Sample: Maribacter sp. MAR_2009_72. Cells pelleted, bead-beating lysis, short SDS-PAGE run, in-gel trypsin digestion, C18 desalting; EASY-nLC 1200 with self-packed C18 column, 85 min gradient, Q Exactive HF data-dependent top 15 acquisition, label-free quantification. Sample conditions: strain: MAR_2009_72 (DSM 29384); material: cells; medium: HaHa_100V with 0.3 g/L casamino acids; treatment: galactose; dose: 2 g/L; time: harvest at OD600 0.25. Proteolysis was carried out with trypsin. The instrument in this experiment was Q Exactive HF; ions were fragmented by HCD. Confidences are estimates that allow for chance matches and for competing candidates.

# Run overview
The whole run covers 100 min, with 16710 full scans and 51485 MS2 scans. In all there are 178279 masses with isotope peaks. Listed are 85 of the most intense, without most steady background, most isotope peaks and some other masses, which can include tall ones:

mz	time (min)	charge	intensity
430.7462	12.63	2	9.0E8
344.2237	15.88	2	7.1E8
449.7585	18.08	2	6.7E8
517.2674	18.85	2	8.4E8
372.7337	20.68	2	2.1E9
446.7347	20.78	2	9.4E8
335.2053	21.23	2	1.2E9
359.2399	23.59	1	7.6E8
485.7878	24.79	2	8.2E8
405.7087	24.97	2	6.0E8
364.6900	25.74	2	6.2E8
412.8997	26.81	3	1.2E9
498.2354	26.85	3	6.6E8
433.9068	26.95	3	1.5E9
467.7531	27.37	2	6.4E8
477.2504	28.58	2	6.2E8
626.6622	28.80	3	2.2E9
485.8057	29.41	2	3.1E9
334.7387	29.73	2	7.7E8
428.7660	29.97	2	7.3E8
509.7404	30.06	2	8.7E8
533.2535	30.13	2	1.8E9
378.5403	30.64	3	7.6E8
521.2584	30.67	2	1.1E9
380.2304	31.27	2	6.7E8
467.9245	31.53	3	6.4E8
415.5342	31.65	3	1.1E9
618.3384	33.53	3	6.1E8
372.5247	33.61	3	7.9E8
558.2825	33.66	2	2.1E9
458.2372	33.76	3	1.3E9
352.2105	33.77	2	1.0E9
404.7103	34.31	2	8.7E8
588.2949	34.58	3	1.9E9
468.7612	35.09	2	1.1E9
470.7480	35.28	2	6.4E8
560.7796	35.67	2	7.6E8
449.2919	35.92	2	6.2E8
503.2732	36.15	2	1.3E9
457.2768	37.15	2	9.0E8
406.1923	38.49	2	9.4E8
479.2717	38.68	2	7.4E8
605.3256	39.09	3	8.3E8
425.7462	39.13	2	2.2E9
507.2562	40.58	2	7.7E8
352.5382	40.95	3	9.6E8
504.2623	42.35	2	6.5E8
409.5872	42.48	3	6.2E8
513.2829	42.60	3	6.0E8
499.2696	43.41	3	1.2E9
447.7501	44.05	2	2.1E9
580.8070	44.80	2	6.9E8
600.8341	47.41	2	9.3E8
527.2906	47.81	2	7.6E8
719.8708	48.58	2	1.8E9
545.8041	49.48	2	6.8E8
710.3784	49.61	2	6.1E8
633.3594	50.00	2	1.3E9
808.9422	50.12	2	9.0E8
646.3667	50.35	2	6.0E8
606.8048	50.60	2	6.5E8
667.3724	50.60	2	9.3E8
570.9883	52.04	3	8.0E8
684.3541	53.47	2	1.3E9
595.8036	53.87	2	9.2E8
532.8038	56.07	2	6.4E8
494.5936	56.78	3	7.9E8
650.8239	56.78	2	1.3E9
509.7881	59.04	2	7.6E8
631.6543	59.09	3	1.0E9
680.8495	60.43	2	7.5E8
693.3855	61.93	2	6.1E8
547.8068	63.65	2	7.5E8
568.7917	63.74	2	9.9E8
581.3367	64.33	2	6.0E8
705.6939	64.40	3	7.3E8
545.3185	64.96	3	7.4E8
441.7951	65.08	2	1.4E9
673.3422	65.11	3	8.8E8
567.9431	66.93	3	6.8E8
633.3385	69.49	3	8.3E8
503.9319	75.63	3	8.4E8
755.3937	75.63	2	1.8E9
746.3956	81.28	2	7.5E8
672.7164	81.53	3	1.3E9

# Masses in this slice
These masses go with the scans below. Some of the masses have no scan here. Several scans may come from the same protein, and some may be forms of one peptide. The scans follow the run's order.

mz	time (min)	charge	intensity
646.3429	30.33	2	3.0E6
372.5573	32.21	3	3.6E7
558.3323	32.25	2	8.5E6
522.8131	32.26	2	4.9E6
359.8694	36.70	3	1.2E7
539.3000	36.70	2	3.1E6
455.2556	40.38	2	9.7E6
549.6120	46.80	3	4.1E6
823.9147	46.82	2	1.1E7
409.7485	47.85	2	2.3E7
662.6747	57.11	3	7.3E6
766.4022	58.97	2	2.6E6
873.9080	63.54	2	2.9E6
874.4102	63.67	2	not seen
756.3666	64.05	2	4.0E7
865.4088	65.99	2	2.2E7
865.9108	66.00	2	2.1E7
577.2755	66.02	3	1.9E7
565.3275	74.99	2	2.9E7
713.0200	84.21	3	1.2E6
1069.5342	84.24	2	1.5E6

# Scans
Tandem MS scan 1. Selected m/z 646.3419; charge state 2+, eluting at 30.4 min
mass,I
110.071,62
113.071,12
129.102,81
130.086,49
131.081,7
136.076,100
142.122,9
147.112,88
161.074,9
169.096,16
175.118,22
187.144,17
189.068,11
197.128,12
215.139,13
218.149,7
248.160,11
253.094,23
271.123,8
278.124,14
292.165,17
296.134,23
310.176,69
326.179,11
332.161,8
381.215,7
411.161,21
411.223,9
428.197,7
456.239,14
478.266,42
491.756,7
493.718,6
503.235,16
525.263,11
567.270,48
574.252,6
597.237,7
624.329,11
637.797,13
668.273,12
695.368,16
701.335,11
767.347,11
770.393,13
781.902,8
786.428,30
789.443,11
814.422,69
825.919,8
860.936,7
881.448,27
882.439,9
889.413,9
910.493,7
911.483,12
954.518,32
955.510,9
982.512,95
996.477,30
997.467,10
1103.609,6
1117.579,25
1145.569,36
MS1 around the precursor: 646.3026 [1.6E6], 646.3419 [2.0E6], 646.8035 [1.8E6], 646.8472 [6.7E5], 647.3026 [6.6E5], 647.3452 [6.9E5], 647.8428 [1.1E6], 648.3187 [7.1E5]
Best candidate: GMASRPTLPAYK
Posterior probability: 0.99
Annotated peaks: 147.112 y1; 310.176 y2; 381.215 y3; 478.266 y4; 789.443 y7; 1103.609 y10; 189.068 b2; 503.235 b5; 701.335 b7; 814.422 b8; 911.483 b9; 456.239 b9^2; 982.512 b10; 491.756 b10^2; 1145.569 b11; 129.102 y1-H2O; 130.086 y1-NH3; 292.165 y2-H2O; 161.074 a2; 786.428 a8; 954.518 a10; 1117.579 a11; 169.096 internal PA; 187.144 internal TL-CO; 197.128 internal TL-H2O; 215.139 internal TL; 332.161 internal PAY; 136.076 imm Y

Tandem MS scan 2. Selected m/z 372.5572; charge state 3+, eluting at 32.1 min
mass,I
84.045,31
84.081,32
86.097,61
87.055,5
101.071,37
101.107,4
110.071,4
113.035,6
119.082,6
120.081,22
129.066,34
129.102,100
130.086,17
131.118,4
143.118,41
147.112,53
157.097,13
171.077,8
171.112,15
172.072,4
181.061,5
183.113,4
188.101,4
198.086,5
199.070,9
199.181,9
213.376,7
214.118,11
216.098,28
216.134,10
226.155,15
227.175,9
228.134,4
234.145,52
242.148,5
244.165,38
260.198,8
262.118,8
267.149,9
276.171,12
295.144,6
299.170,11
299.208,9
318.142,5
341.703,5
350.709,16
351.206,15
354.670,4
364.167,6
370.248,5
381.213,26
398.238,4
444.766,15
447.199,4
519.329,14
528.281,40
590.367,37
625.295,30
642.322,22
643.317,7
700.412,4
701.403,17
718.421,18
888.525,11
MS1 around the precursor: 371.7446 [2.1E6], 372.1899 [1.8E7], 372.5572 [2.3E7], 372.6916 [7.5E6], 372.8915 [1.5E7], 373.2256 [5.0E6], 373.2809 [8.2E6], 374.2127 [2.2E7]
Best candidate: AGVGLQAFKPK
Posterior probability: 0.99
Annotated peaks: 147.112 y1; 244.165 y2; 519.329 y4; 590.367 y5; 718.421 y6; 888.525 y8; 444.766 y8^2; 129.066 b2; 228.134 b3; 398.238 b5; 129.102 y1-H2O; 130.086 y1-NH3; 226.155 y2-H2O; 701.403 y6-NH3; 351.206 y6-NH3^2; 267.149 b4-H2O; 101.071 a2; 214.118 internal GVG; 299.170 internal GLQ; 84.045 imm Q-NH3; 84.081 imm K-NH3; 86.097 imm L/I; 101.107 imm K; 120.081 imm F

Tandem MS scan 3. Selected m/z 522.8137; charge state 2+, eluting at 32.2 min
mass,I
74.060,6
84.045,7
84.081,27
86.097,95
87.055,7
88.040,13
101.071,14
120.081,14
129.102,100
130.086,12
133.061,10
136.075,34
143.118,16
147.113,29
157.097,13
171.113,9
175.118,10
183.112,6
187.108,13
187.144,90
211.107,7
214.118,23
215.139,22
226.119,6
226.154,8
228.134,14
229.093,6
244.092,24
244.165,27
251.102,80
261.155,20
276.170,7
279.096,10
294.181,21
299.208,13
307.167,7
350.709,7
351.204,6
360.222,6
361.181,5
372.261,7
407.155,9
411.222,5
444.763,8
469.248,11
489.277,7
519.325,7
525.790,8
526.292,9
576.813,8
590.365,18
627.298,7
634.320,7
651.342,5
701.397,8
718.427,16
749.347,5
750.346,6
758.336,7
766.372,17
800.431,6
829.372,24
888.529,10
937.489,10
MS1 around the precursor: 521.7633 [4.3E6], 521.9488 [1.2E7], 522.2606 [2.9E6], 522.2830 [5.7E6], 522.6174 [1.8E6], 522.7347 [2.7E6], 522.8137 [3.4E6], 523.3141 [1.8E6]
Against scan 2, the neutral mass is about 71.04 Da lighter. The peaks in common include scan 2's y1, y2, y4, y5, y6, y8 and y8^2. Shifted by that mass: that scan's b3 to 157.097 (b2 here).
Best candidate: GVGLQAFKPK
Posterior probability: 0.99
Annotated peaks: 147.113 y1; 244.165 y2; 372.261 y3; 519.325 y4; 590.365 y5; 718.427 y6; 888.529 y8; 444.763 y8^2; 157.097 b2; 214.118 b3; 526.292 b6; 130.086 y1-NH3; 226.154 y2-H2O; 701.397 y6-NH3; 351.204 y6-NH3^2; 129.102 a2; 84.045 imm Q-NH3; 84.081 imm K-NH3; 86.097 imm L/I; 101.071 imm Q; 120.081 imm F

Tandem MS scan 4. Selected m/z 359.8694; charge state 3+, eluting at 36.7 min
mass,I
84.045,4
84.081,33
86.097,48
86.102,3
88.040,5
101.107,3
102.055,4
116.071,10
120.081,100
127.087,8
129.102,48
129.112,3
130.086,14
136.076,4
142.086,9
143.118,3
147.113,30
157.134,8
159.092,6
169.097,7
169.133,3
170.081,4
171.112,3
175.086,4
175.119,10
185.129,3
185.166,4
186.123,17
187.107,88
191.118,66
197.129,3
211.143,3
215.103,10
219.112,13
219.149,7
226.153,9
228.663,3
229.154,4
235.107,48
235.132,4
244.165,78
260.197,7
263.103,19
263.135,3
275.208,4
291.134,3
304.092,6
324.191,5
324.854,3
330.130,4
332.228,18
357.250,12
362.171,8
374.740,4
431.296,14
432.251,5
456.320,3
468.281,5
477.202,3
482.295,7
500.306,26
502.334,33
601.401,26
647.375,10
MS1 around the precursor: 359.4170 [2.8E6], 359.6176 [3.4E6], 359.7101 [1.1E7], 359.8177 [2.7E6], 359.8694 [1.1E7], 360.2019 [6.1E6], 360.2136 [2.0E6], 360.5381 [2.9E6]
Best candidate: DVDFVAVGKK
Posterior probability: 0.99
Annotated peaks: 147.113 y1; 275.208 y2; 332.228 y3; 431.296 y4; 502.334 y5; 601.401 y6; 374.740 y7^2; 432.251 y8^2; 215.103 b2; 330.130 b3; 477.202 b4; 129.102 y1-H2O; 130.086 y1-NH3; 88.040 a1; 187.107 a2; 362.171 internal VDF; 84.081 imm K-NH3; 101.107 imm K; 120.081 imm F

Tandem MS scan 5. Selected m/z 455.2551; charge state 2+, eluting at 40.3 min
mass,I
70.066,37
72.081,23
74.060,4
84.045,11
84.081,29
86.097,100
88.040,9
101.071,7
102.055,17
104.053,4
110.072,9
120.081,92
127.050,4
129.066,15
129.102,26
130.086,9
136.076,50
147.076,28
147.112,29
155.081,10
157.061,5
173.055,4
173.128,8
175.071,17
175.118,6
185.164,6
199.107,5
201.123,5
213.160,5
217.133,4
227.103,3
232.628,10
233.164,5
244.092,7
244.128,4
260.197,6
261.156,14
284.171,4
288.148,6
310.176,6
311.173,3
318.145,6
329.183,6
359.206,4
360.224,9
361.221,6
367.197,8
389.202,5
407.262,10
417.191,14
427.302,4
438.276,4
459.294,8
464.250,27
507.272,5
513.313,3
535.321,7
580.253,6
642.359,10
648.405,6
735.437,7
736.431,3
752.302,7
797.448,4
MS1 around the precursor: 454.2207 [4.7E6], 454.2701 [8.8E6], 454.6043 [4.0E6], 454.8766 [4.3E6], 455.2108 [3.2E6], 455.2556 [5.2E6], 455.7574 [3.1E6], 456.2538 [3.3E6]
Best candidate: SSSLQFLK
Posterior probability: 0.99
Annotated peaks: 147.112 y1; 260.197 y2; 407.262 y3; 535.321 y4; 648.405 y5; 735.437 y6; 175.071 b2; 129.102 y1-H2O; 130.086 y1-NH3; 157.061 b2-H2O; 244.092 b3-H2O; 147.076 a2; 311.173 internal SLQ-H2O; 329.183 internal SLQ; 84.045 imm Q-NH3; 84.081 imm K-NH3; 86.097 imm L/I; 101.071 imm Q; 120.081 imm F
Probable second peptide in the scan: RMEYDGFPGYK/3 at m/z 454.88, with 288.148 b2; 310.176 y2; 367.197 y3; 417.191 b3; 464.250 y4; 580.253 b4; 752.302 b6

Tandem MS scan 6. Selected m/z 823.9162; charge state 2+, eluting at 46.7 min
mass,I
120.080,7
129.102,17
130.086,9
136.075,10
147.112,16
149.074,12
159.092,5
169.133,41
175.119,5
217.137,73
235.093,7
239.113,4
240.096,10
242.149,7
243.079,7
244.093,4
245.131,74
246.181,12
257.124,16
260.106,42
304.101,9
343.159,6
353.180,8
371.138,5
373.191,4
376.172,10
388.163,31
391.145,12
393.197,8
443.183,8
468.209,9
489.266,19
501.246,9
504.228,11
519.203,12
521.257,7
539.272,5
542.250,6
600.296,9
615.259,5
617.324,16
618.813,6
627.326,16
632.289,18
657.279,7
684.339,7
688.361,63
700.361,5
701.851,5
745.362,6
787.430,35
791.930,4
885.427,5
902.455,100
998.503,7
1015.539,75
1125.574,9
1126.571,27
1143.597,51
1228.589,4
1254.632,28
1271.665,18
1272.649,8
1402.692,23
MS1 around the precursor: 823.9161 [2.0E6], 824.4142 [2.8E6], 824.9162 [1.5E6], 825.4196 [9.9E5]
Best candidate: IMMQQIDVAQNEVK
Posterior probability: 0.99
Annotated peaks: 147.112 y1; 246.181 y2; 489.266 y4; 617.324 y5; 688.361 y6; 787.430 y7; 902.455 y8; 1015.539 y9; 1143.597 y10; 1271.665 y11; 1402.692 y12; 701.851 y12^2; 245.131 b2; 376.172 b3; 504.228 b4; 632.289 b5; 129.102 y1-H2O; 130.086 y1-NH3; 600.296 y5-NH3; 885.427 y8-NH3; 1126.571 y10-NH3; 1254.632 y11-NH3; 627.326 y11-H2O^2; 615.259 b5-NH3; 217.137 a2; 242.149 internal QI; 244.093 internal NE; 257.124 internal QQ; 260.106 internal MQ; 343.159 internal NEV; 388.163 internal MQQ; 391.145 internal MMQ; 501.246 internal MQQI; 519.203 internal MMQQ

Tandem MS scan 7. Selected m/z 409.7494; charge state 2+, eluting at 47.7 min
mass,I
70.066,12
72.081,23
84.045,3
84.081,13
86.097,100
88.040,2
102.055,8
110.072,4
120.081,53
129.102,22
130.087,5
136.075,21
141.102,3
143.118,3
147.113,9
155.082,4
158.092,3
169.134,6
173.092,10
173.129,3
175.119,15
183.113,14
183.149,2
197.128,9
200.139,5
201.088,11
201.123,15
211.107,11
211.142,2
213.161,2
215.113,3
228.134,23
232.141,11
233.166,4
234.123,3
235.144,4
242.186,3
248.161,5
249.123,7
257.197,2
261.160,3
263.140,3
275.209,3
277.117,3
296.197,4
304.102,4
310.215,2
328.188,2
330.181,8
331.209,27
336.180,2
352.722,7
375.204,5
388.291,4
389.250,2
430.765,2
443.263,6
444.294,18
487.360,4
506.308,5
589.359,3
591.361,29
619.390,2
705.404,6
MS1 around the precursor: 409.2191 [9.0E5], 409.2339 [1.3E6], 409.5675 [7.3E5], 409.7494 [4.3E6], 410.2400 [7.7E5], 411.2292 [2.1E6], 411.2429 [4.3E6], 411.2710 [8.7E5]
Best candidate: LNFLVGR
Posterior probability: 0.99
Annotated peaks: 175.119 y1; 232.141 y2; 331.209 y3; 444.294 y4; 591.361 y5; 705.404 y6; 228.134 b2; 375.204 b3; 158.092 y1-NH3; 215.113 y2-NH3; 211.107 b2-NH3; 200.139 a2; 213.161 internal LV; 233.166 internal FL-CO; 261.160 internal FL; 72.081 imm V; 86.097 imm L/I; 120.081 imm F

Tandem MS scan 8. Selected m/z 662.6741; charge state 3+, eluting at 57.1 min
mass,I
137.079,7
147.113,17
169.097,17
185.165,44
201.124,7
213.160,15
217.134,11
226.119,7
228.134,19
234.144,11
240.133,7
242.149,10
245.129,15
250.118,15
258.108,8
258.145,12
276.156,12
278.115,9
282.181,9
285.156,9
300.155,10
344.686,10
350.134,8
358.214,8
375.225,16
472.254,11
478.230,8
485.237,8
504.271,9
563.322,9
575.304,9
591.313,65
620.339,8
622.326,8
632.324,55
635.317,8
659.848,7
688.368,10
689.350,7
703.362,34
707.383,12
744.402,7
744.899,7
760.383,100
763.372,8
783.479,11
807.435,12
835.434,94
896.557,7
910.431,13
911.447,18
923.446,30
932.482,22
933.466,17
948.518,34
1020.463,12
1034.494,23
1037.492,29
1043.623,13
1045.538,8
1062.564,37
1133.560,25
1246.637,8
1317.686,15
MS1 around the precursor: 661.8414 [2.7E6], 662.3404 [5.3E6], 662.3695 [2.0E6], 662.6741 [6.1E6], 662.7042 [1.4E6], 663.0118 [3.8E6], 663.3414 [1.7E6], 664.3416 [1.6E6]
Best candidate: KGEYLPFINYGAGAEVEK picked at isotope +1
Posterior probability: 0.99
Annotated peaks: 147.113 y1; 276.156 y2; 375.225 y3; 504.271 y4; 575.304 y5; 632.324 y6; 703.362 y7; 760.383 y8; 923.446 y9; 1037.492 y10; 478.230 b4; 591.313 b5; 688.368 b6; 344.686 b6^2; 835.434 b7; 948.518 b8; 1062.564 b9; 258.145 y2-H2O; 1020.463 y10-NH3; 169.097 b2-NH3; 1045.538 b9-NH3; 563.322 a5; 807.435 a7; 217.134 internal PF-CO; 228.134 internal IN; 245.129 internal PF; 250.118 internal NY-CO; 258.108 internal GAE; 278.115 internal NY; 300.155 internal AEV; 350.134 internal GEY; 358.214 internal LPF; 472.254 internal PFIN; 635.317 internal PFINY

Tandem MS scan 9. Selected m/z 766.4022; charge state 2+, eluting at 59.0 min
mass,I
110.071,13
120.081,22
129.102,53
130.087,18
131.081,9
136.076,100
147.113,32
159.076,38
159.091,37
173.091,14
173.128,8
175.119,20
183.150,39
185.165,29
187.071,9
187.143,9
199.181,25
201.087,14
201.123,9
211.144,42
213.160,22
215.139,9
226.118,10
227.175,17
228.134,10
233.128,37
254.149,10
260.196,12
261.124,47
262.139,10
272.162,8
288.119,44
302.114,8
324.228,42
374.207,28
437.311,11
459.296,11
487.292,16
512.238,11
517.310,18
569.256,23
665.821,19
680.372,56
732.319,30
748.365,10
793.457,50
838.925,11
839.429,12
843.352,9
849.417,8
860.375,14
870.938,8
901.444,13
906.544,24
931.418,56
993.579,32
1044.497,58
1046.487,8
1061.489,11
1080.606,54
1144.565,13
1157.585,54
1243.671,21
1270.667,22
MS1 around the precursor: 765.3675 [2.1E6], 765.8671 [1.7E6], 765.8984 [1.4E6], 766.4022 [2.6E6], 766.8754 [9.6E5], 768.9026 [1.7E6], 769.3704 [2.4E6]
Best candidate: YPILLAQYGSYDK picked at isotope +1
Posterior probability: 0.99
Annotated peaks: 147.113 y1; 262.139 y2; 512.238 y4; 569.256 y5; 732.319 y6; 860.375 y7; 931.418 y8; 1044.497 y9; 1157.585 y10; 1270.667 y11; 261.124 b2; 374.207 b3; 487.292 b4; 129.102 y1-H2O; 130.087 y1-NH3; 843.352 y7-NH3; 233.128 a2; 459.296 a4; 324.228 internal PIL; 437.311 internal PILL; 136.076 imm Y

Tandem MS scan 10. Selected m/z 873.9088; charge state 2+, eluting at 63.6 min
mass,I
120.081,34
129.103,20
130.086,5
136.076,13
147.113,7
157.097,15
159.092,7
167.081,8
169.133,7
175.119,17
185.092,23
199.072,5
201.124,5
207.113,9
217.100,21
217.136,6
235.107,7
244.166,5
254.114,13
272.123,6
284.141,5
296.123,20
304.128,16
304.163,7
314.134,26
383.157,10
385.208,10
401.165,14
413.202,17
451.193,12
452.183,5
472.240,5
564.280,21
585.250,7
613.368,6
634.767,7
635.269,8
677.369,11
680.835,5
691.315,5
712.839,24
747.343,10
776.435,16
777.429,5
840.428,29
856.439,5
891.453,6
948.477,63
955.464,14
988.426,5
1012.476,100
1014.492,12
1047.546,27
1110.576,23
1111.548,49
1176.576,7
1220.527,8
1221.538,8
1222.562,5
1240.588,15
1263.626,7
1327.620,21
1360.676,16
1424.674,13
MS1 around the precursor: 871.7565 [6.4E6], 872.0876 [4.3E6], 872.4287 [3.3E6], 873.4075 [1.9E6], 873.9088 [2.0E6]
Best candidate: FSSPSEVGDYILM[Oxidation]ER picked at isotope +1
Posterior probability: 0.99
Annotated peaks: 175.119 y1; 304.163 y2; 451.193 y3; 564.280 y4; 677.369 y5; 840.428 y6; 955.464 y7; 1012.476 y8; 1111.548 y9; 1240.588 y10; 1327.620 y11; 1424.674 y12; 712.839 y12^2; 235.107 b2; 635.269 b6; 613.368 y5-CH4SO; 776.435 y6-CH4SO; 891.453 y7-CH4SO; 948.477 y8-CH4SO; 1047.546 y9-CH4SO; 1263.626 y11-CH4SO; 1360.676 y12-CH4SO; 747.343 y13-H2O^2; 217.100 b2-H2O; 304.128 b3-H2O; 207.113 a2; 129.103 internal VG-CO; 157.097 internal VG; 167.081 internal SP-H2O; 185.092 internal SP; 254.114 internal SSP-H2O; 272.123 internal SSP; 296.123 internal PSE-H2O; 314.134 internal PSE; 401.165 internal SPSE; 413.202 internal PSEV; 585.250 internal PSEVGD; 120.081 imm F; 136.076 imm Y

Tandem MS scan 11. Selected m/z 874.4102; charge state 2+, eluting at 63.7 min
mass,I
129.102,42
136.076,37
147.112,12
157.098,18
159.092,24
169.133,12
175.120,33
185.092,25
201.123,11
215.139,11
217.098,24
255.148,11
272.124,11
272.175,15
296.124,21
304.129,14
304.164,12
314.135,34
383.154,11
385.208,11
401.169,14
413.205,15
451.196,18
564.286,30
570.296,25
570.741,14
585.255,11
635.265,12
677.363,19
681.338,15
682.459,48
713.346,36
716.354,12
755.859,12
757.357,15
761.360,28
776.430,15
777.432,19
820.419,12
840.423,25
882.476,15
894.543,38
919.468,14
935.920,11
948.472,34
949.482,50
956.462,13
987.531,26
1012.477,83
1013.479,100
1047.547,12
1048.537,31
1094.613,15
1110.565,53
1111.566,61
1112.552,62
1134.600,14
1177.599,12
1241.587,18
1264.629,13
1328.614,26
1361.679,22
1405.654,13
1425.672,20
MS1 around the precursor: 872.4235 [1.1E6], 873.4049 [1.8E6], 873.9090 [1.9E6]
Best candidate: FSSPSEVGDYILM[Oxidation]ER picked at isotope +2
Posterior probability: 0.99
Annotated peaks: 175.120 y1; 304.164 y2; 451.196 y3; 564.286 y4; 677.363 y5; 840.423 y6; 1012.477 y8; 1111.566 y9; 635.265 b6; 776.430 y6-CH4SO; 948.472 y8-CH4SO; 1047.547 y9-CH4SO; 217.098 b2-H2O; 304.129 b3-H2O; 272.124 internal SSP; 296.124 internal PSE-H2O; 314.135 internal PSE; 401.169 internal SPSE; 413.205 internal PSEV; 585.255 internal PSEVGD; 136.076 imm Y; 777.432 y6-CH4SO iso1; 949.482 y8-CH4SO iso1; 1013.479 y8 iso1

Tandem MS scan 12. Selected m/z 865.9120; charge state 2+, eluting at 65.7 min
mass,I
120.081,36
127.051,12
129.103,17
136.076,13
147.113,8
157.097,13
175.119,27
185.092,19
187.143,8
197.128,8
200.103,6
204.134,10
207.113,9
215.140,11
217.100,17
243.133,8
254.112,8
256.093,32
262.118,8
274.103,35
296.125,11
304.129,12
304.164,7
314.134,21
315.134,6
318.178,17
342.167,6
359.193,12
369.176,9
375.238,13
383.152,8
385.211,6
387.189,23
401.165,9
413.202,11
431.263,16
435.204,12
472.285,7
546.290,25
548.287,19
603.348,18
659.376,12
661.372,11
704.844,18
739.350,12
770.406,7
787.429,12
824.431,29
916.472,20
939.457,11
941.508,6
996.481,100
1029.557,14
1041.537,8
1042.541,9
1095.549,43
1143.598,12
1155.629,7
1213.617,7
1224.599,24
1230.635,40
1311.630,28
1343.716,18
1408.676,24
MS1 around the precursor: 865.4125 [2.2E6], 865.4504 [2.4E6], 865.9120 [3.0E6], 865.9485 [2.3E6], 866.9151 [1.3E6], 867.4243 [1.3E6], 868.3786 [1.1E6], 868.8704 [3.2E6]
Best candidate: FSSPSEVGDYILMER picked at isotope +1
Posterior probability: 0.99
Annotated peaks: 175.119 y1; 304.164 y2; 435.204 y3; 548.287 y4; 661.372 y5; 824.431 y6; 939.457 y7; 996.481 y8; 1095.549 y9; 1224.599 y10; 1311.630 y11; 1408.676 y12; 704.844 y12^2; 739.350 y13-H2O^2; 217.100 b2-H2O; 304.129 b3-H2O; 207.113 a2; 129.103 internal VG-CO; 157.097 internal VG; 185.092 internal SP; 296.125 internal PSE-H2O; 314.134 internal PSE; 401.165 internal SPSE; 413.202 internal PSEV; 120.081 imm F; 136.076 imm Y

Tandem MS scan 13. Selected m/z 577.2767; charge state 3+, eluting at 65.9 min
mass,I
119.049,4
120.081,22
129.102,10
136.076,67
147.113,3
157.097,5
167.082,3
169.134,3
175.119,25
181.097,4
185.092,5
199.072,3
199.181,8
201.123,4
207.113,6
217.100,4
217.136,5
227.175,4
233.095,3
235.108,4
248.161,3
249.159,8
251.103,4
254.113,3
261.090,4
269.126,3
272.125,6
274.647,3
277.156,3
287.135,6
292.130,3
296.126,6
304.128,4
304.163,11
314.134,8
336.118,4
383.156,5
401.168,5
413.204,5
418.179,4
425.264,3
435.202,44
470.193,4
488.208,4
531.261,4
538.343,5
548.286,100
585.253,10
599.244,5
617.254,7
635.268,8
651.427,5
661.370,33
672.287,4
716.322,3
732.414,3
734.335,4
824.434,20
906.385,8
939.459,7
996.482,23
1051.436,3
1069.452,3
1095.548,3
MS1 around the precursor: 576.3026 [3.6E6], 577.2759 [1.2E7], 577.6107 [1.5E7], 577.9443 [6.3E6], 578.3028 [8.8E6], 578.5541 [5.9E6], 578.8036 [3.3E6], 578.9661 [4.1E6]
Best candidate: FSSPSEVGDYILMER
Posterior probability: 0.99
Annotated peaks: 175.119 y1; 304.163 y2; 435.202 y3; 548.286 y4; 274.647 y4^2; 661.370 y5; 824.434 y6; 939.459 y7; 996.482 y8; 1095.548 y9; 235.108 b2; 635.268 b6; 734.335 b7; 906.385 b9; 1069.452 b10; 287.135 y2-NH3; 418.179 y3-NH3; 531.261 y4-NH3; 217.100 b2-H2O; 304.128 b3-H2O; 617.254 b6-H2O; 716.322 b7-H2O; 1051.436 b10-H2O; 207.113 a2; 129.102 internal VG-CO; 157.097 internal VG; 167.082 internal SP-H2O; 185.092 internal SP; 199.181 internal IL-CO; 227.175 internal IL; 233.095 internal ME-CO; 249.159 internal YI-CO; 254.113 internal SSP-H2O; 261.090 internal ME; 272.125 internal SSP; 277.156 internal YI; 296.126 internal PSE-H2O; 314.134 internal PSE; 336.118 internal GDY; 401.168 internal SPSE; 413.204 internal PSEV; 585.253 internal PSEVGD; 120.081 imm F; 136.076 imm Y

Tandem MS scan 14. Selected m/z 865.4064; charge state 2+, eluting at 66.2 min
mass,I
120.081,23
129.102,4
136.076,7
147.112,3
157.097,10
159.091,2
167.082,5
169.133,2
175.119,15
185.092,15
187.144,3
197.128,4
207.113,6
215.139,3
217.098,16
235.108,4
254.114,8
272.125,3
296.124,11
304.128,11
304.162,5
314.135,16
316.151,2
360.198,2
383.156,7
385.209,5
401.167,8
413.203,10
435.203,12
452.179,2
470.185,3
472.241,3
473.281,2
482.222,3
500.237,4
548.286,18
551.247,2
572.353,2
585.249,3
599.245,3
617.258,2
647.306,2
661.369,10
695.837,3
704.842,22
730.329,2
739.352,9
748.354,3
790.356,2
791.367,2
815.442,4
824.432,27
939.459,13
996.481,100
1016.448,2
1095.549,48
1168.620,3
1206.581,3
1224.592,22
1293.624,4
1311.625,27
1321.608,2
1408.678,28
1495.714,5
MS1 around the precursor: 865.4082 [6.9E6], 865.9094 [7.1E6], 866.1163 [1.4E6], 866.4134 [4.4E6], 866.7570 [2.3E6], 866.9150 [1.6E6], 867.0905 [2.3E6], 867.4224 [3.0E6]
Same neutral mass as scan 13, in a different charge state and at about the same time. Recurring here: that scan's y2, y3, y4, y5, y6, y7, y8 and y9.
Best candidate: FSSPSEVGDYILMER
Posterior probability: 0.99
Annotated peaks: 175.119 y1; 304.162 y2; 435.203 y3; 548.286 y4; 661.369 y5; 824.432 y6; 939.459 y7; 996.481 y8; 1095.549 y9; 1224.592 y10; 1311.625 y11; 1408.678 y12; 704.842 y12^2; 1495.714 y13; 748.354 y13^2; 235.108 b2; 1206.581 y10-H2O; 1293.624 y11-H2O; 647.306 y11-H2O^2; 695.837 y12-H2O^2; 739.352 y13-H2O^2; 217.098 b2-H2O; 304.128 b3-H2O; 617.258 b6-H2O; 207.113 a2; 129.102 internal VG-CO; 157.097 internal VG; 167.082 internal SP-H2O; 185.092 internal SP; 254.114 internal SSP-H2O; 272.125 internal SSP; 296.124 internal PSE-H2O; 314.135 internal PSE; 316.151 internal SEV; 401.167 internal SPSE; 413.203 internal PSEV; 585.249 internal PSEVGD; 120.081 imm F; 136.076 imm Y

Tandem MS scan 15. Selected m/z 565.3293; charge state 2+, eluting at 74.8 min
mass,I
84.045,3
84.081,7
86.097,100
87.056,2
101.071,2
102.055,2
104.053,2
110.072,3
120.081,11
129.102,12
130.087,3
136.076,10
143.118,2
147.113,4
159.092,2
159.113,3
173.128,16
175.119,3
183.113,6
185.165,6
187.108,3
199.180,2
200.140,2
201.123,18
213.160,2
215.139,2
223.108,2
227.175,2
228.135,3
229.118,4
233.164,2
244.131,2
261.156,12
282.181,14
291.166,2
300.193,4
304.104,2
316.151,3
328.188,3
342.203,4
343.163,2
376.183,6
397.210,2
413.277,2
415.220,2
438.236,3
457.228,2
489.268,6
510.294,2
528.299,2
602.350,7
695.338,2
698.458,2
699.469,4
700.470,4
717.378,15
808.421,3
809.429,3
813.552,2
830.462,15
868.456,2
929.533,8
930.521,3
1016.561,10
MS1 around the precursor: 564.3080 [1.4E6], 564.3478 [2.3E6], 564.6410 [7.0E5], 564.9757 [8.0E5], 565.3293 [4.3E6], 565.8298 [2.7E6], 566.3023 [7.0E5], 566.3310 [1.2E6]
Best candidate: ISVLDILDNK
Posterior probability: 0.99
Annotated peaks: 147.113 y1; 261.156 y2; 376.183 y3; 489.268 y4; 602.350 y5; 717.378 y6; 830.462 y7; 929.533 y8; 1016.561 y9; 201.123 b2; 300.193 b3; 413.277 b4; 528.299 b5; 129.102 y1-H2O; 130.087 y1-NH3; 244.131 y2-NH3; 183.113 b2-H2O; 282.181 b3-H2O; 510.294 b5-H2O; 173.128 a2; 159.113 internal SV-CO; 185.165 internal VL-CO; 187.108 internal SV; 199.180 internal IL-CO; 213.160 internal VL; 227.175 internal IL; 229.118 internal LD; 328.188 internal VLD; 342.203 internal LDI; 343.163 internal LDN; 415.220 internal SVLD; 457.228 internal DILD; 84.081 imm K-NH3; 86.097 imm L/I; 87.056 imm N
Probable second peptide in the scan: INIDNLSILEQFGSK/3 at m/z 564.31, with 228.135 b2; 291.166 y3; 438.236 y4; 695.338 y6; 808.421 y7

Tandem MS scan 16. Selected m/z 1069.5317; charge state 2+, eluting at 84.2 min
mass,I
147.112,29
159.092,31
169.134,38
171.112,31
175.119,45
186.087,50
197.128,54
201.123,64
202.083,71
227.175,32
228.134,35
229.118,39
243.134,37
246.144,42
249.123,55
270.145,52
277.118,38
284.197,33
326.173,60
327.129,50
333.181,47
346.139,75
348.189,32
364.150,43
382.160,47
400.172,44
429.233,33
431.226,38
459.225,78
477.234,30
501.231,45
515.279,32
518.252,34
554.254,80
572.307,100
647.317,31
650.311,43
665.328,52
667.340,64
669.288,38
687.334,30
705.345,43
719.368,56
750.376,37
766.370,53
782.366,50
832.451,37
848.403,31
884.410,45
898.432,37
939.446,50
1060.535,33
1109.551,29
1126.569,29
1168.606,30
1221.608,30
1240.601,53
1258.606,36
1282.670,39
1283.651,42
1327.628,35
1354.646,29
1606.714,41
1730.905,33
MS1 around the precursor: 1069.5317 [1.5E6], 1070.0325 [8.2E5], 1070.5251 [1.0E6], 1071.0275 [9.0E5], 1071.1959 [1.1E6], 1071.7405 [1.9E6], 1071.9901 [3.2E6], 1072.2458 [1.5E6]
Best candidate: EFSLLDPDNNLLTFGQSNI picked at isotope +1
Posterior probability: 0.95
Annotated peaks: 246.144 y2; 333.181 y3; 518.252 y5; 665.328 y6; 766.370 y7; 277.118 b2; 364.150 b3; 477.234 b4; 705.345 b6; 1258.606 b11; 228.134 y2-H2O; 229.118 y2-NH3; 501.231 y5-NH3; 647.317 y6-H2O; 346.139 b3-H2O; 459.225 b4-H2O; 572.307 b5-H2O; 687.334 b6-H2O; 1240.601 b11-H2O; 1354.646 b12-NH3; 249.123 a2; 326.173 internal LDP; 327.129 internal PDN; 348.189 internal FSL; 429.233 internal SLLD; 554.254 internal PDNNL; 667.340 internal PDNNLL

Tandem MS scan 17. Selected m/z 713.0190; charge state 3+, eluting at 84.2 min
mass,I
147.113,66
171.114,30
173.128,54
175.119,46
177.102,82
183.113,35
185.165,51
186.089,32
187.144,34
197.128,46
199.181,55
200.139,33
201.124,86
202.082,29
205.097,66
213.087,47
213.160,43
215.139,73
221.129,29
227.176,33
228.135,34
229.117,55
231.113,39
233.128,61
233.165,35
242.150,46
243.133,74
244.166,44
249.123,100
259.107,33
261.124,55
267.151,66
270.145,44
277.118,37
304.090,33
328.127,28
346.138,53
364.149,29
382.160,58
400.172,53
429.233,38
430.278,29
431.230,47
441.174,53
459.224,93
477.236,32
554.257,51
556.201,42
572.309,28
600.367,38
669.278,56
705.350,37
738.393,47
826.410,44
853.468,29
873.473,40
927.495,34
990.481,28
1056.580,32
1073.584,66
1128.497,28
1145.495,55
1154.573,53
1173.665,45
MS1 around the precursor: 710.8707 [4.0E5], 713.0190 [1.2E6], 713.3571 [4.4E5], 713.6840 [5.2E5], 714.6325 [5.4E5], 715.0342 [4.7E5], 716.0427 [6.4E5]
Best candidate: EFSLLDPDNNLLTFGQSNI
Posterior probability: 0.90
Annotated peaks: 277.118 b2; 364.149 b3; 477.236 b4; 705.350 b6; 1145.495 b10; 228.135 y2-H2O; 229.117 y2-NH3; 259.107 b2-H2O; 346.138 b3-H2O; 459.224 b4-H2O; 572.309 b5-H2O; 1128.497 b10-NH3; 249.123 a2

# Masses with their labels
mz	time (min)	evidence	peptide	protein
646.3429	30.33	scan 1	GMASRPTLPAYK	-
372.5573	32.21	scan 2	AGVGLQAFKPK	Efflux transporter, outer membrane factor (OMF) lipoprotein, NodT family (A0ABY0UYE0)
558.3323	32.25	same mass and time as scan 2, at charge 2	AGVGLQAFKPK	Efflux transporter, outer membrane factor (OMF) lipoprotein, NodT family (A0ABY0UYE0)
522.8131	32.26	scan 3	GVGLQAFKPK	Efflux transporter, outer membrane factor (OMF) lipoprotein, NodT family (A0ABY0UYE0)
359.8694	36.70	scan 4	DVDFVAVGKK	-
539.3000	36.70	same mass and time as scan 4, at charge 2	DVDFVAVGKK	-
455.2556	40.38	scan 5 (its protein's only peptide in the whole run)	SSSLQFLK	AB hydrolase-1 domain-containing protein (A0ABY0UYS1) (rests on one peptide)
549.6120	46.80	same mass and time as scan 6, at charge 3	IMMQQIDVAQNEVK	Efflux transporter, outer membrane factor (OMF) lipoprotein, NodT family (A0ABY0UYE0)
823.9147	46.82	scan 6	IMMQQIDVAQNEVK	Efflux transporter, outer membrane factor (OMF) lipoprotein, NodT family (A0ABY0UYE0)
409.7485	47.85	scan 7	LNFLVGR	a variant or close relative of Efflux transporter, outer membrane factor (OMF) lipoprotein, NodT family (A0ABY0UYE0)
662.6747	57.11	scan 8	KGEYLPFINYGAGAEVEK picked at isotope +1	Efflux transporter, outer membrane factor (OMF) lipoprotein, NodT family (A0ABY0UYE0)
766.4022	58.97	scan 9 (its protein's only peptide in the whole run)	YPILLAQYGSYDK picked at isotope +1	Redoxin (A0A223V9G5) (rests on one peptide)
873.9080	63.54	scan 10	FSSPSEVGDYILM[Oxidation]ER picked at isotope +1	-
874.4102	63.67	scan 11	FSSPSEVGDYILM[Oxidation]ER picked at isotope +2	-
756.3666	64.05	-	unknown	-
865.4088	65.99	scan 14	FSSPSEVGDYILMER	-
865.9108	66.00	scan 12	FSSPSEVGDYILMER picked at isotope +1	-
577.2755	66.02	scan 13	FSSPSEVGDYILMER	-
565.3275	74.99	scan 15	ISVLDILDNK	-
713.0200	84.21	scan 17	EFSLLDPDNNLLTFGQSNI	-
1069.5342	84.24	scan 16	EFSLLDPDNNLLTFGQSNI picked at isotope +1	-

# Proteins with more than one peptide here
- Scans 2, 3, 6, 7 and 8: 5 peptides of Efflux transporter, outer membrane factor (OMF) lipoprotein, NodT family (SAMN05192545_3585, A0ABY0UYE0, Maribacter dokdonensis) or of its close relatives.